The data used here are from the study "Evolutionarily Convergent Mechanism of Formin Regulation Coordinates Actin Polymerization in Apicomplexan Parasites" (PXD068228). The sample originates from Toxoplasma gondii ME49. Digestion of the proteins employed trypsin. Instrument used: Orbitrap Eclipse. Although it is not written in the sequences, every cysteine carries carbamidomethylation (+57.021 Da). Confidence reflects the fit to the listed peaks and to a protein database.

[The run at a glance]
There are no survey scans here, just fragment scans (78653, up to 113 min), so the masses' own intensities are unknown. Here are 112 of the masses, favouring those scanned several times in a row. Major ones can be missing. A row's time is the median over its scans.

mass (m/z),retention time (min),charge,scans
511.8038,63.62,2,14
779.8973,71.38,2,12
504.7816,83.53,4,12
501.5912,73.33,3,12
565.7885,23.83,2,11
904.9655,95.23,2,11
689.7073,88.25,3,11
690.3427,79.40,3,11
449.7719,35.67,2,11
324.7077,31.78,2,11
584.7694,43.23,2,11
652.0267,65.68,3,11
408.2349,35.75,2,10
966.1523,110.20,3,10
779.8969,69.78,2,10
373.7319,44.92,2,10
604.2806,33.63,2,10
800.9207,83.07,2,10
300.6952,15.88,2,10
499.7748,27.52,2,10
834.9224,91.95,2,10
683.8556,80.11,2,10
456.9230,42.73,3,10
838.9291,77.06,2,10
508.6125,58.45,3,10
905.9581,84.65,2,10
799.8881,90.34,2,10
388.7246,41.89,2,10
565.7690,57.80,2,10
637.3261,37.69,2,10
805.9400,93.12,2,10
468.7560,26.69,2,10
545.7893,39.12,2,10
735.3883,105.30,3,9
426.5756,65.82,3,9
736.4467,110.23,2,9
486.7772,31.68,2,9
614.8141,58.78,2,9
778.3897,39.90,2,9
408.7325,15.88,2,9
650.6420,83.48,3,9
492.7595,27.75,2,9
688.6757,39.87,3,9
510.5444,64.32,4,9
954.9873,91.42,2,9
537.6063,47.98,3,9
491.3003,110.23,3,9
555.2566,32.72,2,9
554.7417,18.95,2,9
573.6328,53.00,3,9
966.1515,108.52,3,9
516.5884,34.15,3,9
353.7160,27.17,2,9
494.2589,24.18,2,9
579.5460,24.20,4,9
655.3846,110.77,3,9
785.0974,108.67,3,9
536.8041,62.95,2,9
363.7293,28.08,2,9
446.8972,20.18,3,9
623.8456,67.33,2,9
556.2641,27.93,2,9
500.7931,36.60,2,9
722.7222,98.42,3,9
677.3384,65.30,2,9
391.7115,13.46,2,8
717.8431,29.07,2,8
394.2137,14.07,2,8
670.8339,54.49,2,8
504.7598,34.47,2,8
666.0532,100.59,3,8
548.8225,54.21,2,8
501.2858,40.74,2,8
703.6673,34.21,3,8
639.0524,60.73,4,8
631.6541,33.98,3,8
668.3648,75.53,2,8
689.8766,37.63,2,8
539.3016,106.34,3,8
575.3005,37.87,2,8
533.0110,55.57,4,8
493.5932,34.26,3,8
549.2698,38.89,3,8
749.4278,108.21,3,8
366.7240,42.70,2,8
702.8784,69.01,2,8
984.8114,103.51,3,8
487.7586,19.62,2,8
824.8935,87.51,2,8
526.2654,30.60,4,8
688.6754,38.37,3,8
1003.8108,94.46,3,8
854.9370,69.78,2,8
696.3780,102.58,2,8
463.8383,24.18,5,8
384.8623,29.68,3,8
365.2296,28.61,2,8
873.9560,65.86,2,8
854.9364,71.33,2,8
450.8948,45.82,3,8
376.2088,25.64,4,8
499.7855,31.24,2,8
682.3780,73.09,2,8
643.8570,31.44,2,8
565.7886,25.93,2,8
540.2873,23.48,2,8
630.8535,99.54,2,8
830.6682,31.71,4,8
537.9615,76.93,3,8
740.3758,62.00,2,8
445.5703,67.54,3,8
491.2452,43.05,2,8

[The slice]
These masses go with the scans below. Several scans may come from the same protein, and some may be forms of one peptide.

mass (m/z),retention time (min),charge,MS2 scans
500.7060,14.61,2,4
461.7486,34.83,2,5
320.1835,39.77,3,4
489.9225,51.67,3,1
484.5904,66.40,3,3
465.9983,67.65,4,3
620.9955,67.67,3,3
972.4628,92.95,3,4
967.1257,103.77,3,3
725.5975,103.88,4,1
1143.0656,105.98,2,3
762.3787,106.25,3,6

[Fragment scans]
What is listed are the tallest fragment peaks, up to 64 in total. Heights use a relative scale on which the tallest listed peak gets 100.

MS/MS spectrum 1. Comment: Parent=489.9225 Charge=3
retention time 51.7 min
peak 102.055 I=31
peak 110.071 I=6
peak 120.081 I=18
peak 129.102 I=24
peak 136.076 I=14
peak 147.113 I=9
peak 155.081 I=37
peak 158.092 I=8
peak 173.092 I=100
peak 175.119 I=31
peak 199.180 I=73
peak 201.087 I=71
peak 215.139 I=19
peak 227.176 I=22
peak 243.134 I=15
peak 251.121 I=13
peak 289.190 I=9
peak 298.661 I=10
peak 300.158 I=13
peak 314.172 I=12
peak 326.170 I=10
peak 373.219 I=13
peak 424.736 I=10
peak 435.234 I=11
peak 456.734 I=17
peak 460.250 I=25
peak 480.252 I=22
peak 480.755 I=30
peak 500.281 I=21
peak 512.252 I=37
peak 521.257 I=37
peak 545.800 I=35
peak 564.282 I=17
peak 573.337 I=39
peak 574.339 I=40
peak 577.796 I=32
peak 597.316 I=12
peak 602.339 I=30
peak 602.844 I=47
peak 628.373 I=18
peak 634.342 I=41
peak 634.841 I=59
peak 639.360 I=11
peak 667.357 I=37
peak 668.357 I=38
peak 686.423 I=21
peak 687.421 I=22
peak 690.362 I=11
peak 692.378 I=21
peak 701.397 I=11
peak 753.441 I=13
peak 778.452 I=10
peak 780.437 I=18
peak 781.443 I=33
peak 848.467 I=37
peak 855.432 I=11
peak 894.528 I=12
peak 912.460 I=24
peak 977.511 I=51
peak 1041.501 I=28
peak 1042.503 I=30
Matched peaks:
175.119	y1
435.234	y3
564.282	y4
692.378	y5
855.432	y6
912.460	y7
456.734	y7^2+
1041.501	y8
521.257	y8^2+
577.796	y9^2+
634.342	y10^2+
201.087	b2
314.172	b3
158.092	y1-NH3
500.281	y4-CH4SO
848.467	y7-CH4SO
424.736	y7-CH4SO^2+
977.511	y8-CH4SO
512.252	y8-H2O^2+
545.800	y9-CH4SO^2+
602.339	y10-CH4SO^2+
173.092	a2
300.158	int(IEG)
102.055	immonium E
136.076	immonium Y
634.841	y10^2+ M+1
1042.503	y8 M+1
Ranking:
* AELIEGYKELM[Oxidation]R (0.99)
From: non-specific serine/threonine protein kinase (CDPK1, A0A125YH30)

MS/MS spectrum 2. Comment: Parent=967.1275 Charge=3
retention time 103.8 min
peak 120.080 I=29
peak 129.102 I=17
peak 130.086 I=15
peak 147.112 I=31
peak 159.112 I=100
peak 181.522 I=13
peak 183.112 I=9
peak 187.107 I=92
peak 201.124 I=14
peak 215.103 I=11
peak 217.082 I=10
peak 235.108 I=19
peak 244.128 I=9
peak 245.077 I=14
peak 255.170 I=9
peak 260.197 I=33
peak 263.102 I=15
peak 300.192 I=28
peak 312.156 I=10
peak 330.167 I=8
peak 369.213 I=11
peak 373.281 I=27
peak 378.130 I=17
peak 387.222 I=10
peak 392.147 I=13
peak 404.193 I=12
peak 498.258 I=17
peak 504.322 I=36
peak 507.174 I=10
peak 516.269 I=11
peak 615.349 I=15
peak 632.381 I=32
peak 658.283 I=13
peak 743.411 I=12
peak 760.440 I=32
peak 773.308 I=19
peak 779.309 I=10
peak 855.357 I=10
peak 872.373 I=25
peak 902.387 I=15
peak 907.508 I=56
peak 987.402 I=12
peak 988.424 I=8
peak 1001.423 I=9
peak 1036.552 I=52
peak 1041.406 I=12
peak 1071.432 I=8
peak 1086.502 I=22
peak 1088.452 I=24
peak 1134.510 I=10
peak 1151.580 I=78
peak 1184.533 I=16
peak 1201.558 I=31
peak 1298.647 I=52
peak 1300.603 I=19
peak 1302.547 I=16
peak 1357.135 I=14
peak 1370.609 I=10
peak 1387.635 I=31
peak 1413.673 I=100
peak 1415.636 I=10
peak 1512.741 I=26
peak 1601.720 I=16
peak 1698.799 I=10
Matched peaks:
147.112	y1
260.197	y2
373.281	y3
504.322	y4
632.381	y5
760.440	y6
907.508	y7
1036.552	y8
1151.580	y9
1298.647	y10
1413.673	y11
1512.741	y12
1698.799	y14
1300.603	y22^2+
1357.135	y23^2+
187.107	b2
300.192	b3
387.222	b4
516.269	b5
1387.635	b13
1601.720	b15
1134.510	b20^2+
129.102	y1-H2O
130.086	y1-NH3
615.349	y5-NH3
743.411	y6-NH3
369.213	b4-H2O
498.258	b5-H2O
1184.533	b11-NH3
1370.609	b13-NH3
988.424	b18-NH3^2+
159.112	a2
183.112	int(LS-H2O)
201.124	int(LS)
215.103	int(VD)
217.082	int(SE)
235.108	int(DF-CO)
244.128	int(DK)
245.077	int(DE)
263.102	int(DF)
312.156	int(LSE-H2O)
330.167	int(LSE)
378.130	int(DFD)
392.147	int(FDE)
404.193	int(FQQ)
507.174	int(DFDE)
120.080	immonium F
Ranking:
* SVLSEVDKNNDGEVDFDEFQQMLLK (0.99)
From: non-specific serine/threonine protein kinase (CDPK1, A0A125YH30)

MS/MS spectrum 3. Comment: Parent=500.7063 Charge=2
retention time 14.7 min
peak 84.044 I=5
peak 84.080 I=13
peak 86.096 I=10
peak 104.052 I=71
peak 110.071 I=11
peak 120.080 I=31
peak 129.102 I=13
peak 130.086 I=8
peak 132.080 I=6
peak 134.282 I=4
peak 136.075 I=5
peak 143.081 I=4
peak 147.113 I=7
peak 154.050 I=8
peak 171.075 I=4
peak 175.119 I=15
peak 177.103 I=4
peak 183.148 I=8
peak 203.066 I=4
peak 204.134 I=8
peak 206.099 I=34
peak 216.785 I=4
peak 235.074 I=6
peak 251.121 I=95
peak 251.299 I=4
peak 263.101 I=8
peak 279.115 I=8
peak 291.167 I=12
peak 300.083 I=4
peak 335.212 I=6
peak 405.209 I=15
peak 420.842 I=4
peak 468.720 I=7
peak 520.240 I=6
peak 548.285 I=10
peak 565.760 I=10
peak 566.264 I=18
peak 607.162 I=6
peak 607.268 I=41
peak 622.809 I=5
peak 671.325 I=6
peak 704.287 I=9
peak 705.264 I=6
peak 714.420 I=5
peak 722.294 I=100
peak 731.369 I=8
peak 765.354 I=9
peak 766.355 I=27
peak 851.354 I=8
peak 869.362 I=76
Matched peaks:
147.113	y1
204.134	y2
291.167	y3
405.209	y4
520.240	y5
607.268	y6
722.294	y7
869.362	y8
279.115	b2
129.102	y1-H2O
130.086	y1-NH3
704.287	y7-H2O
705.264	y7-NH3
851.354	y8-H2O
251.121	a2
203.066	int(DS)
263.101	int(FD)
84.080	immonium K-NH3
104.052	immonium M
120.080	immonium F
Ranking:
* MFDSDNSGK (0.99)
From: non-specific serine/threonine protein kinase (CDPK1, A0A125YH30)

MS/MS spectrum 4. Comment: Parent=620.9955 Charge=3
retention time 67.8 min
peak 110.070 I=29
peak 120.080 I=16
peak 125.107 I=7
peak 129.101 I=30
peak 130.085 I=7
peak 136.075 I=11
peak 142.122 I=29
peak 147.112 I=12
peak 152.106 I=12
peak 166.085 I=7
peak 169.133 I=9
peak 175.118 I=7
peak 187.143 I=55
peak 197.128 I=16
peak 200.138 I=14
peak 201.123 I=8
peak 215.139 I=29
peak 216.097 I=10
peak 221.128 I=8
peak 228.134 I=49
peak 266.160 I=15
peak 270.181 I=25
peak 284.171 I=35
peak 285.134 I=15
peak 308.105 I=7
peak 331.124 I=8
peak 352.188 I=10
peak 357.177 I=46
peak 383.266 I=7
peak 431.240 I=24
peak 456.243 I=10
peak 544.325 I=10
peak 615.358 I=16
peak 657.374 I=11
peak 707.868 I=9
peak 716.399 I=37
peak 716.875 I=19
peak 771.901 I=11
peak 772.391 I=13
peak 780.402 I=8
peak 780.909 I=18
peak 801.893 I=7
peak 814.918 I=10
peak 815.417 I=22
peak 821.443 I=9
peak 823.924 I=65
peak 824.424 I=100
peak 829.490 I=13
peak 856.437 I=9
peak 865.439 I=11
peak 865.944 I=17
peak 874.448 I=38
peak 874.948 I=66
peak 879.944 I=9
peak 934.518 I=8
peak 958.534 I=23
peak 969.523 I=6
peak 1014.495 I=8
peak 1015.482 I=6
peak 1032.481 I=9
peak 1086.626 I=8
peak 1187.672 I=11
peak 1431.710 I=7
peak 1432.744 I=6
Matched peaks:
147.112	y1
284.171	y2
431.240	y3
544.325	y4
615.358	y5
716.399	y6
829.490	y7
958.534	y8
1086.626	y9
1187.672	y10
780.402	y13^2+
823.924	y14^2+
874.448	y15^2+
215.139	b2
1032.481	b9
129.101	y1-H2O
130.085	y1-NH3
266.160	y2-H2O
707.868	y12-NH3^2+
814.918	y14-H2O^2+
865.439	y15-H2O^2+
197.128	b2-H2O
187.143	a2
216.097	int(SQ)
285.134	int(FH)
331.124	int(SQD)
110.070	immonium H
120.080	immonium F
824.424	y14^2+ M+1
865.944	y15-H2O^2+ M+1
874.948	y15^2+ M+1
Ranking:
* LTSQDETKELTAIFHK (0.99)
From: non-specific serine/threonine protein kinase (CDPK1, A0A125YH30)

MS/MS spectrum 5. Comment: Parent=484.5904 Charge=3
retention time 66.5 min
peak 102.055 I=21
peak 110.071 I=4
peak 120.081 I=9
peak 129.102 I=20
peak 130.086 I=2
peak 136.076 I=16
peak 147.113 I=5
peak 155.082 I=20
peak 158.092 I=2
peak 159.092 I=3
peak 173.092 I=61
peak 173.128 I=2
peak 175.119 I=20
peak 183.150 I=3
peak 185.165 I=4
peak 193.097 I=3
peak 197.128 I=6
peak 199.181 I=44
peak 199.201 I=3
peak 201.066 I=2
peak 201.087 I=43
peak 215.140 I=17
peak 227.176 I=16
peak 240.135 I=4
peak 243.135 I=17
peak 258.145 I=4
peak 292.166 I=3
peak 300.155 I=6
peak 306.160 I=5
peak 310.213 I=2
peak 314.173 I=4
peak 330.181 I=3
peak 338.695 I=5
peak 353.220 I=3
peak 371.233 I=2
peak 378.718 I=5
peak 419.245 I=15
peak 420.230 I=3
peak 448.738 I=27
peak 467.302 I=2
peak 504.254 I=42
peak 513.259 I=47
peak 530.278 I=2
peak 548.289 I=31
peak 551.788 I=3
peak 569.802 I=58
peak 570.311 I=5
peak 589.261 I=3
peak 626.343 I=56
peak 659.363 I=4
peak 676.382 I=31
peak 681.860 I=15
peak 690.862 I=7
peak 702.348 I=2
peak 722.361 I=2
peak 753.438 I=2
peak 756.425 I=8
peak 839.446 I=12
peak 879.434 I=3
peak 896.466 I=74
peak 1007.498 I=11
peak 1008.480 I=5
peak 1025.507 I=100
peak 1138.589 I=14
Against scan 1, this peptide measures about 16.00 Da lighter. Recurring here: scan 1's b2, b3 and y1. Shifted by that mass: scan 1's y3 to 419.245, y4 to 548.289, y5 to 676.382, y6 to 839.446, y7 to 896.466.
Matched peaks:
175.119	y1
306.160	y2
419.245	y3
548.289	y4
676.382	y5
338.695	y5^2+
839.446	y6
420.230	y6^2+
896.466	y7
448.738	y7^2+
1025.507	y8
513.259	y8^2+
1138.589	y9
569.802	y9^2+
626.343	y10^2+
690.862	y11^2+
201.087	b2
314.173	b3
158.092	y1-NH3
530.278	y4-H2O
330.181	y5-NH3^2+
879.434	y7-NH3
1007.498	y8-H2O
1008.480	y8-NH3
504.254	y8-H2O^2+
681.860	y11-H2O^2+
173.092	a2
199.181	int(LI-CO)
215.140	int(EL-CO)
227.176	int(LI)
240.135	int(KE-H2O)
243.135	int(EL)
258.145	int(KE)
292.166	int(YK)
300.155	int(IEG)
353.220	int(KEL-H2O)
371.233	int(KEL)
102.055	immonium E
136.076	immonium Y
Ranking:
* AELIEGYKELMR (0.99)
From: non-specific serine/threonine protein kinase (CDPK1, A0A125YH30)

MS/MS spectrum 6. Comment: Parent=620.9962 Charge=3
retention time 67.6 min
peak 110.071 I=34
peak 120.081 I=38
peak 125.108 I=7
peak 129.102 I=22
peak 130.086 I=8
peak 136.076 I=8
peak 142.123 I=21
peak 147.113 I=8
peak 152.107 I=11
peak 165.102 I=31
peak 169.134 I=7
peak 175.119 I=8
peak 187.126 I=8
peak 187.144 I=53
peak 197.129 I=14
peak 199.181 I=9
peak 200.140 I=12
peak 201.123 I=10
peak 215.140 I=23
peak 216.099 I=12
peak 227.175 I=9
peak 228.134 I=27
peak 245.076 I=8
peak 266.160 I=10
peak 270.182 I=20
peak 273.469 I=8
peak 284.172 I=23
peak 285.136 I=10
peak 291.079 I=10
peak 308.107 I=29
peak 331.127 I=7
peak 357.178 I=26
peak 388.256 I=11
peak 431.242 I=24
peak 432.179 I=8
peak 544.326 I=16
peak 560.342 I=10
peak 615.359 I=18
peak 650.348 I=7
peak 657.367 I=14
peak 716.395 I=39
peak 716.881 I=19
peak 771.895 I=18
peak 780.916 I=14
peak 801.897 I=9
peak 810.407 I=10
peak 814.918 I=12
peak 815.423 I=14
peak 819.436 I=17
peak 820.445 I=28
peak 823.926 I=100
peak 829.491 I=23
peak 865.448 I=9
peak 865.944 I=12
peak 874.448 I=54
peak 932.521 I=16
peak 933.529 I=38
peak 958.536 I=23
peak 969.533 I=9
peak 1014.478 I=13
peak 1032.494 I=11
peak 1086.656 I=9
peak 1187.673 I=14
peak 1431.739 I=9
Same precursor as scan 4 and at about the same time. The peaks in common include that scan's y4, y5, y6, y7, y8, y10, y14^2+ and y15^2+.
Matched peaks:
147.113	y1
284.172	y2
431.242	y3
544.326	y4
615.359	y5
716.395	y6
829.491	y7
958.536	y8
1187.673	y10
1431.739	y12
823.926	y14^2+
874.448	y15^2+
215.140	b2
1032.494	b9
129.102	y1-H2O
130.086	y1-NH3
266.160	y2-H2O
650.348	y11-NH3^2+
771.895	y13-NH3^2+
814.918	y14-H2O^2+
815.423	y14-NH3^2+
865.448	y15-H2O^2+
865.944	y15-NH3^2+
197.129	b2-H2O
1014.478	b9-H2O
187.144	a2
216.099	int(SQ)
245.076	int(DE)
285.136	int(FH)
331.127	int(SQD)
110.071	immonium H
120.081	immonium F
Ranking:
* LTSQDETKELTAIFHK (0.99)
From: non-specific serine/threonine protein kinase (CDPK1, A0A125YH30)
Further peaks fit a co-eluting peptide: FCICVTAIQK, 2+, precursor 620.32. Ions: b2 308.107, y3 388.256, y5 560.342, y7 819.436, y8 932.521

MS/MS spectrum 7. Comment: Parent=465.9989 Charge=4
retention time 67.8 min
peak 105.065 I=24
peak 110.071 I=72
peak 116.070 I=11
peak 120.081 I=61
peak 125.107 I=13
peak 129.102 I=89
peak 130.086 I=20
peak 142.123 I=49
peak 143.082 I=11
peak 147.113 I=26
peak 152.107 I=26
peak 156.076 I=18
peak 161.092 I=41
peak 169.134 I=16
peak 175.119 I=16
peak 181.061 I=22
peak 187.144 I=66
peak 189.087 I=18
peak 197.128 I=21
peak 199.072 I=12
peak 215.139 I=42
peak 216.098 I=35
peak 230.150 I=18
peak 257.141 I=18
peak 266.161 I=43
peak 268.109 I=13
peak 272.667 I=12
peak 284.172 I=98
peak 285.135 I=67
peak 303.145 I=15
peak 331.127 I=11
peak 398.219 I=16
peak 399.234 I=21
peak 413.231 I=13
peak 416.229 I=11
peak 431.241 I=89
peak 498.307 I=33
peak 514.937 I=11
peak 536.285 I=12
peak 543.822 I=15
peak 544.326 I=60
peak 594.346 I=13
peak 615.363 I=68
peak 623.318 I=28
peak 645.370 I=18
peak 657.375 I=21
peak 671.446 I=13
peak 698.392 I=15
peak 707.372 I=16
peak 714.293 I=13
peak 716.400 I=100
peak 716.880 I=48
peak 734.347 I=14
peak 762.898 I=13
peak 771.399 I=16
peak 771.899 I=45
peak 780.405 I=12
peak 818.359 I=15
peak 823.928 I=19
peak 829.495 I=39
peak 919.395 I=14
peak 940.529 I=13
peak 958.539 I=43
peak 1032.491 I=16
Same neutral mass as scan 6, at another charge and at about the same time. The peaks in common include that scan's y2, y3, y4, y5, y6, y7, y8 and y14^2+.
Matched peaks:
147.113	y1
284.172	y2
431.241	y3
544.326	y4
272.667	y4^2+
615.363	y5
716.400	y6
829.495	y7
958.539	y8
543.822	y9^2+
594.346	y10^2+
780.405	y13^2+
823.928	y14^2+
215.139	b2
1032.491	b9
129.102	y1-H2O
130.086	y1-NH3
266.161	y2-H2O
413.231	y3-H2O
698.392	y6-H2O
940.529	y8-H2O
771.399	y13-H2O^2+
771.899	y13-NH3^2+
197.128	b2-H2O
707.372	b13-NH3^2+
187.144	a2
161.092	int(TS-CO)
189.087	int(TS)
216.098	int(SQ)
230.150	int(TK)
257.141	int(FH-CO)
285.135	int(FH)
331.127	int(SQD)
398.219	int(IFH)
110.071	immonium H
120.081	immonium F
Ranking:
* LTSQDETKELTAIFHK (0.99)
From: non-specific serine/threonine protein kinase (CDPK1, A0A125YH30)

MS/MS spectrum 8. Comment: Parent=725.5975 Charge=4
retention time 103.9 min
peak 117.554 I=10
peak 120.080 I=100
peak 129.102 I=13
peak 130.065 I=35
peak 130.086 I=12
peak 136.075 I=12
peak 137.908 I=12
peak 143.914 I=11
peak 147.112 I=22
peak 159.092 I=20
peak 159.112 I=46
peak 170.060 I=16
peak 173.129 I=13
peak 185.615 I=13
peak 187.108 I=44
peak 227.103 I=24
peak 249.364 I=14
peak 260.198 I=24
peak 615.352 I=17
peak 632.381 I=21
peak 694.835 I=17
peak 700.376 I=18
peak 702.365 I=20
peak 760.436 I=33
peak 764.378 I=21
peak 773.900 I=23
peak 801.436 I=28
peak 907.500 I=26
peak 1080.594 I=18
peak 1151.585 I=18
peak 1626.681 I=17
The same neutral mass as scan 2, at another charge and at about the same time. Recurring here: that scan's b2, y1, y2, y5, y6, y7 and y9.
Matched peaks:
147.112	y1
260.198	y2
632.381	y5
760.436	y6
907.500	y7
1151.585	y9
187.108	b2
129.102	y1-H2O
130.086	y1-NH3
615.352	y5-NH3
159.112	a2
120.080	immonium F
Ranking:
* SVLSEVDKNNDGEVDFDEFQQMLLK (0.90)
From: non-specific serine/threonine protein kinase (CDPK1, A0A125YH30)

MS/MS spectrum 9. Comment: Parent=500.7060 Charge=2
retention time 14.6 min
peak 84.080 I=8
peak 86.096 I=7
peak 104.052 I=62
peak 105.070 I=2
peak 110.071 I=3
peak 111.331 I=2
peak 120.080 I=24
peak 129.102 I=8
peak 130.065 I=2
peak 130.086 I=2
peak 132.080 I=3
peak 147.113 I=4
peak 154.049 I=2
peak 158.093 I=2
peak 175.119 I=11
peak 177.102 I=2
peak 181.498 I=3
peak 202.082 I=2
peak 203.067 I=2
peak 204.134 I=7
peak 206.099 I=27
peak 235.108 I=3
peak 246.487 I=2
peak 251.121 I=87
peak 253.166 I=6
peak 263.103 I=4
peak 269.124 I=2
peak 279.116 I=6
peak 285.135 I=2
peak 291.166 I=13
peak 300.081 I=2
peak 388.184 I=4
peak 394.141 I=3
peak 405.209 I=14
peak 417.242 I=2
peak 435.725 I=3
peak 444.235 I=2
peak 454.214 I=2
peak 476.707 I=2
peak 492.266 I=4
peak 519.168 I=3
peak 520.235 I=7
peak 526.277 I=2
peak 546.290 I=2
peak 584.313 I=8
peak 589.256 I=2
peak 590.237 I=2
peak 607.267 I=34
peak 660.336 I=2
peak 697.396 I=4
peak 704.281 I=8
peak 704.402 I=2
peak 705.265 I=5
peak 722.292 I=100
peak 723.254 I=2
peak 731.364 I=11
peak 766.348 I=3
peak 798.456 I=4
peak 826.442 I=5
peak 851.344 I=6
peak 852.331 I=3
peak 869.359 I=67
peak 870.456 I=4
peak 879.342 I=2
The same precursor as scan 3 and at about the same time. Recurring here: that scan's y1, y2, y3, y4, y5, y6, y7 and y8.
Matched peaks:
147.113	y1
204.134	y2
291.166	y3
405.209	y4
520.235	y5
607.267	y6
722.292	y7
869.359	y8
279.116	b2
394.141	b3
129.102	y1-H2O
130.086	y1-NH3
388.184	y4-NH3
589.256	y6-H2O
590.237	y6-NH3
704.281	y7-H2O
705.265	y7-NH3
851.344	y8-H2O
852.331	y8-NH3
251.121	a2
202.082	int(NS)
203.067	int(DS)
235.108	int(FD-CO)
263.103	int(FD)
84.080	immonium K-NH3
104.052	immonium M
120.080	immonium F
Ranking:
* MFDSDNSGK (0.99)
From: non-specific serine/threonine protein kinase (CDPK1, A0A125YH30)

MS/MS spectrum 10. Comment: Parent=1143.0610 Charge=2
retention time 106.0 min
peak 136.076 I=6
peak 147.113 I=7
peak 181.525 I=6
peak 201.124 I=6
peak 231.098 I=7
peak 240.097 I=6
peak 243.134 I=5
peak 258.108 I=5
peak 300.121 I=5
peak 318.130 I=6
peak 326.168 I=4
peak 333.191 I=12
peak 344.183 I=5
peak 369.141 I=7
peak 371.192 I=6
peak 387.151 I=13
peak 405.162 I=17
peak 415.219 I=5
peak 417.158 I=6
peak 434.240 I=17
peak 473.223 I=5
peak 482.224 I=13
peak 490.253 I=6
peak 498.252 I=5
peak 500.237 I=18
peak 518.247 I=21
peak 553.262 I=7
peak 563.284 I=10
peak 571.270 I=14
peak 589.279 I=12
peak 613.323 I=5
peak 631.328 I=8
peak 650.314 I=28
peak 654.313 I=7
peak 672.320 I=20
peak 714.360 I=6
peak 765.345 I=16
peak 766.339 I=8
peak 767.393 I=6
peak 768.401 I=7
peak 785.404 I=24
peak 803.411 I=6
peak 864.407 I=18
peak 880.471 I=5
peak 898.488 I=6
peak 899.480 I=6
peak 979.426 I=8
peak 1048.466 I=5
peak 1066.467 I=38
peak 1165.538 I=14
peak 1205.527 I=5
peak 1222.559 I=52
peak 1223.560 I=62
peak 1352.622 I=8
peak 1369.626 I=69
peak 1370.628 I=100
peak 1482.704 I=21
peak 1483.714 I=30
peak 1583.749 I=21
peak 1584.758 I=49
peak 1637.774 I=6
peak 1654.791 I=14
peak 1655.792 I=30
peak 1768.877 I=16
Matched peaks:
147.113	y1
333.191	y2
434.240	y3
563.284	y4
650.314	y5
765.345	y6
864.407	y7
979.426	y8
1066.467	y9
1165.538	y10
1222.559	y11
1369.626	y12
1482.704	y13
1583.749	y14
1654.791	y15
201.124	b2
518.247	b5
631.328	b6
803.411	b8
1048.466	y9-H2O
1205.527	y11-NH3
1637.774	y15-NH3
371.192	b4-H2O
500.237	b5-H2O
613.323	b6-H2O
785.404	b8-H2O
898.488	b9-H2O
490.253	a5
231.098	int(TE)
243.134	int(EL)
300.121	int(STE-H2O)
318.130	int(STE)
344.183	int(TEL)
405.162	int(SSTE)
415.219	int(TELA)
417.158	int(SDVD)
1223.560	y11 M+1
1370.628	y12 M+1
1483.714	y13 M+1
Ranking:
* ISSTELATIFGVSDVDSETWK (0.99)
From: non-specific serine/threonine protein kinase (CDPK1, A0A125YH30)

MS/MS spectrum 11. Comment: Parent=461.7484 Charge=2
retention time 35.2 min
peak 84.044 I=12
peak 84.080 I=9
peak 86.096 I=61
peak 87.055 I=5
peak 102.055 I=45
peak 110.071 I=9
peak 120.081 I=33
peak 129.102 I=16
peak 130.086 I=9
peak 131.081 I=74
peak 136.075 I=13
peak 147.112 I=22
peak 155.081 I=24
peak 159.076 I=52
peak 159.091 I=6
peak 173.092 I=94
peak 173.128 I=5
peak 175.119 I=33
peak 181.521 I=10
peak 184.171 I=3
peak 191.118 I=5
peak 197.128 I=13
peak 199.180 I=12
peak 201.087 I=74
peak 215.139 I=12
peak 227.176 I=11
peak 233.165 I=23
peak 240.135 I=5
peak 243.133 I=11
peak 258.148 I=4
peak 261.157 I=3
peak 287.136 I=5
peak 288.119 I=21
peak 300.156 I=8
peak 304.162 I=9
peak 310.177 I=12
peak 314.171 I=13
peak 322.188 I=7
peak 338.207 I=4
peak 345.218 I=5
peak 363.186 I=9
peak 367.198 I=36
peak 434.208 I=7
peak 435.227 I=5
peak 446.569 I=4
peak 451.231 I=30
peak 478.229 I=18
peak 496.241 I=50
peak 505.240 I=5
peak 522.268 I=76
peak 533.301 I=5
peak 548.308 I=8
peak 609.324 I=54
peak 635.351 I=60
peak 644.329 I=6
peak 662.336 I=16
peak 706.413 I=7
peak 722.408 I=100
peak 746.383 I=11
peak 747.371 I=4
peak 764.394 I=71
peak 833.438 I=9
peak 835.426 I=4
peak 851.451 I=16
Against scan 5, the neutral mass is about 529.27 Da lighter. The peaks in common include that scan's b2 and b3. Moved by the same mass: that scan's y5 to 147.112 (y1 here), y6 to 310.177 (y2 here), y7 to 367.198 (y3 here), y8 to 496.241 (y4 here), y9 to 609.324 (y5 here).
Matched peaks:
147.112	y1
310.177	y2
367.198	y3
496.241	y4
609.324	y5
722.408	y6
851.451	y7
201.087	b2
314.171	b3
129.102	y1-H2O
130.086	y1-NH3
478.229	y4-H2O
833.438	y7-H2O
173.092	a2
199.180	int(LI-CO)
215.139	int(EL-CO)
227.176	int(LI)
243.133	int(EL)
300.156	int(IEG)
84.044	immonium E-H2O
84.080	immonium K-NH3
86.096	immonium L/I
102.055	immonium E
136.075	immonium Y
Ranking:
* AELIEGYK (0.99)
From: non-specific serine/threonine protein kinase (CDPK1, A0A125YH30)

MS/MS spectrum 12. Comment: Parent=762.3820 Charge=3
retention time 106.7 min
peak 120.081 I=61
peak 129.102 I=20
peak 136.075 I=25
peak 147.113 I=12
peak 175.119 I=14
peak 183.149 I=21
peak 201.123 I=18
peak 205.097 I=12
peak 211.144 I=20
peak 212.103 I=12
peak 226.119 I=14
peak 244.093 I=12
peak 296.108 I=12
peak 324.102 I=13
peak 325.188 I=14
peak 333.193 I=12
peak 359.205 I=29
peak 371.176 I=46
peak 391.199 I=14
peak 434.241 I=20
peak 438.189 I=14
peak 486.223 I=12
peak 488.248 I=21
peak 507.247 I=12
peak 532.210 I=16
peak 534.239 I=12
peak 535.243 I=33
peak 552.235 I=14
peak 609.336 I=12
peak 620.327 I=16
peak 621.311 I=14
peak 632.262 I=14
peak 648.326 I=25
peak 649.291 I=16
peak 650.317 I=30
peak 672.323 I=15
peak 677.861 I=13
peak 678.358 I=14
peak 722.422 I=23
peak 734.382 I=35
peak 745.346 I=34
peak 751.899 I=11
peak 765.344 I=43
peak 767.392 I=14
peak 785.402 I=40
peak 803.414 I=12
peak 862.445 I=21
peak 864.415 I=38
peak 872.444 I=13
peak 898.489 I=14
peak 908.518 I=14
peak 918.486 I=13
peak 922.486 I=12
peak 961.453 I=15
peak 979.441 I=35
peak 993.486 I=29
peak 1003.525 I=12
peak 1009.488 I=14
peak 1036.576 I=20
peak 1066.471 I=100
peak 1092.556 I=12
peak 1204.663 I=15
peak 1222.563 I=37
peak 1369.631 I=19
Same neutral mass as scan 10, at another charge. Recurring here: scan 10's y3, y5, y6, y7, y8, y9, y11 and y12.
Matched peaks:
147.113	y1
333.193	y2
434.241	y3
650.317	y5
765.344	y6
864.415	y7
979.441	y8
1066.471	y9
1222.563	y11
1369.631	y12
201.123	b2
803.414	b8
129.102	y1-H2O
785.402	b8-H2O
898.489	b9-H2O
391.199	int(FGVS)
120.081	immonium F
Ranking:
* ISSTELATIFGVSDVDSETWK (0.99)
From: non-specific serine/threonine protein kinase (CDPK1, A0A125YH30)

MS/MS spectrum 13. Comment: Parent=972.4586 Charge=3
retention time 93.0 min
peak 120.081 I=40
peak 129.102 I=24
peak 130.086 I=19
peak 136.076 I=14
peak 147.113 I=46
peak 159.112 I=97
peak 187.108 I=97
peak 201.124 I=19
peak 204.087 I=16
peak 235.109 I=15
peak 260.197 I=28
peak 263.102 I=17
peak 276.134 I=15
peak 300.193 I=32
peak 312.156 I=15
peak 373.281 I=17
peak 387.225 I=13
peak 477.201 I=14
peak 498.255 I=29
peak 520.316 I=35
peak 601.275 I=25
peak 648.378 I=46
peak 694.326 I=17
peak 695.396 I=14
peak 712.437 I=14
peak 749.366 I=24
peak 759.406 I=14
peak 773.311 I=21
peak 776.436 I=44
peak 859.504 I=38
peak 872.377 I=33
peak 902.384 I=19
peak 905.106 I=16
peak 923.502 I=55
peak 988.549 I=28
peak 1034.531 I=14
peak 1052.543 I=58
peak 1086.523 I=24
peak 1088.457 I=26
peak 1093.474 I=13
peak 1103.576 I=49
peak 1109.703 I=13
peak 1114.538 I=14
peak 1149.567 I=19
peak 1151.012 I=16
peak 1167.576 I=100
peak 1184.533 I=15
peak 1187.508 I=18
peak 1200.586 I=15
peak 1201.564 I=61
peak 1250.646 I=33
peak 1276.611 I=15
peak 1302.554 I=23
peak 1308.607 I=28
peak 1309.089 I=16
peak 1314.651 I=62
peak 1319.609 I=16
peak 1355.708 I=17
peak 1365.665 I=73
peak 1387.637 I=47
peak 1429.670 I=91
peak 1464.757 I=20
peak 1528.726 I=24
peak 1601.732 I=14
Relative to scan 8, the neutral mass is about 15.99 Da heavier. The peaks in common include scan 8's b2, y1 and y2. Shifted by that mass: that scan's y5 to 648.378, y6 to 776.436, y7 to 923.502, y9 to 1167.576.
Matched peaks:
147.113	y1
260.197	y2
373.281	y3
520.316	y4
648.378	y5
776.436	y6
923.502	y7
1052.543	y8
1167.576	y9
1314.651	y10
1429.670	y11
1528.726	y12
1151.012	y19^2+
1308.607	y22^2+
187.108	b2
300.193	b3
387.225	b4
1086.523	b10
1201.564	b11
1387.637	b13
694.326	b13^2+
1601.732	b15
129.102	y1-H2O
130.086	y1-NH3
712.437	y6-CH4SO
759.406	y6-NH3
859.504	y7-CH4SO
988.549	y8-CH4SO
1034.531	y8-H2O
1103.576	y9-CH4SO
1149.567	y9-H2O
1250.646	y10-CH4SO
1365.665	y11-CH4SO
498.255	b5-H2O
1184.533	b11-NH3
1319.609	b23-H2O^2+
159.112	a2
201.124	int(LS)
235.109	int(DF-CO)
263.102	int(DF)
276.134	int(FQ)
477.201	int(VDFD)
120.081	immonium F
Ranking:
* SVLSEVDKNNDGEVDFDEFQQM[Oxidation]LLK (0.99)
From: non-specific serine/threonine protein kinase (CDPK1, A0A125YH30)

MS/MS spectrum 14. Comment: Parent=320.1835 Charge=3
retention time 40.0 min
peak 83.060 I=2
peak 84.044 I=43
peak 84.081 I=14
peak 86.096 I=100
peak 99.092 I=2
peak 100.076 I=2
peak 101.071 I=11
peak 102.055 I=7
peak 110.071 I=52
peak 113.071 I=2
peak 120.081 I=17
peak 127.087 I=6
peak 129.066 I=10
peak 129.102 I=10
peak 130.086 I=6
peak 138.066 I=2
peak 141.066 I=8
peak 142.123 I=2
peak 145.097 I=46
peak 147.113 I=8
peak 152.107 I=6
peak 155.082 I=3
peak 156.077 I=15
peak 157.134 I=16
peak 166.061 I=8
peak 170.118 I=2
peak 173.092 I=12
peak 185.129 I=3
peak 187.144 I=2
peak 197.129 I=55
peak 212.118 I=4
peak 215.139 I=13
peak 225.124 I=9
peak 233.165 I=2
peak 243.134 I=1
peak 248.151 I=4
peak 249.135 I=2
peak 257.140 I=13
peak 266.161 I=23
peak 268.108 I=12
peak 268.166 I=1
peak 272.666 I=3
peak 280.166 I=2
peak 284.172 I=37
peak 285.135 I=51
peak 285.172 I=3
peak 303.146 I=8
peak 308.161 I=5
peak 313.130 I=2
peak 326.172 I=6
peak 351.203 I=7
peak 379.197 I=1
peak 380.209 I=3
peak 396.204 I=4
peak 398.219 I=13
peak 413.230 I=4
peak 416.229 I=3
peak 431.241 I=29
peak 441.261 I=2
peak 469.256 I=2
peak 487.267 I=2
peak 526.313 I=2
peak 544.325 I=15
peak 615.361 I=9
Compared with scan 4, the neutral mass is about 902.44 Da lighter. Recurring here: that scan's y1, y2, y3, y4 and y5.
Matched peaks:
147.113	y1
284.172	y2
431.241	y3
544.325	y4
272.666	y4^2+
615.361	y5
243.134	b2
129.102	y1-H2O
130.086	y1-NH3
266.161	y2-H2O
413.230	y3-H2O
526.313	y4-H2O
225.124	b2-H2O
326.172	b3-H2O
102.055	a1
215.139	a2
145.097	int(TA-CO)
155.082	int(TA-H2O)
157.134	int(AI-CO)
173.092	int(TA)
185.129	int(AI)
257.140	int(FH-CO)
285.135	int(FH)
398.219	int(IFH)
469.256	int(AIFH)
84.044	immonium E-H2O
84.081	immonium K-NH3
86.096	immonium L/I
110.071	immonium H
120.081	immonium F
Ranking:
* ELTAIFHK (0.99)
From: non-specific serine/threonine protein kinase (CDPK1, A0A125YH30)

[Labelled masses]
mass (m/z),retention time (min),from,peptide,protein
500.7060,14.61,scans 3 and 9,MFDSDNSGK,CDPK1
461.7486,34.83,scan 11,AELIEGYK,CDPK1
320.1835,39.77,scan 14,ELTAIFHK,CDPK1
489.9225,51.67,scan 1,AELIEGYKELM[Oxidation]R,CDPK1
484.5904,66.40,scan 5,AELIEGYKELMR,CDPK1
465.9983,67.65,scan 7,LTSQDETKELTAIFHK,CDPK1
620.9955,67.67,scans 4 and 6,LTSQDETKELTAIFHK,CDPK1
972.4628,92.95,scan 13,SVLSEVDKNNDGEVDFDEFQQM[Oxidation]LLK,CDPK1
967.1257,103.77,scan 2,SVLSEVDKNNDGEVDFDEFQQMLLK,CDPK1
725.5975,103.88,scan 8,SVLSEVDKNNDGEVDFDEFQQMLLK,CDPK1
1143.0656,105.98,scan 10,ISSTELATIFGVSDVDSETWK,CDPK1
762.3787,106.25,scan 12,ISSTELATIFGVSDVDSETWK,CDPK1

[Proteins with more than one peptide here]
- Scans 1, 2, 3, 4, 5, 6, 7, 8, 9, 10, 11, 12, 13 and 14: 7 peptides of non-specific serine/threonine protein kinase (CDPK1, A0A125YH30). These scans cover residues 426-441, 453-464 and 524-578 of its 582 residues.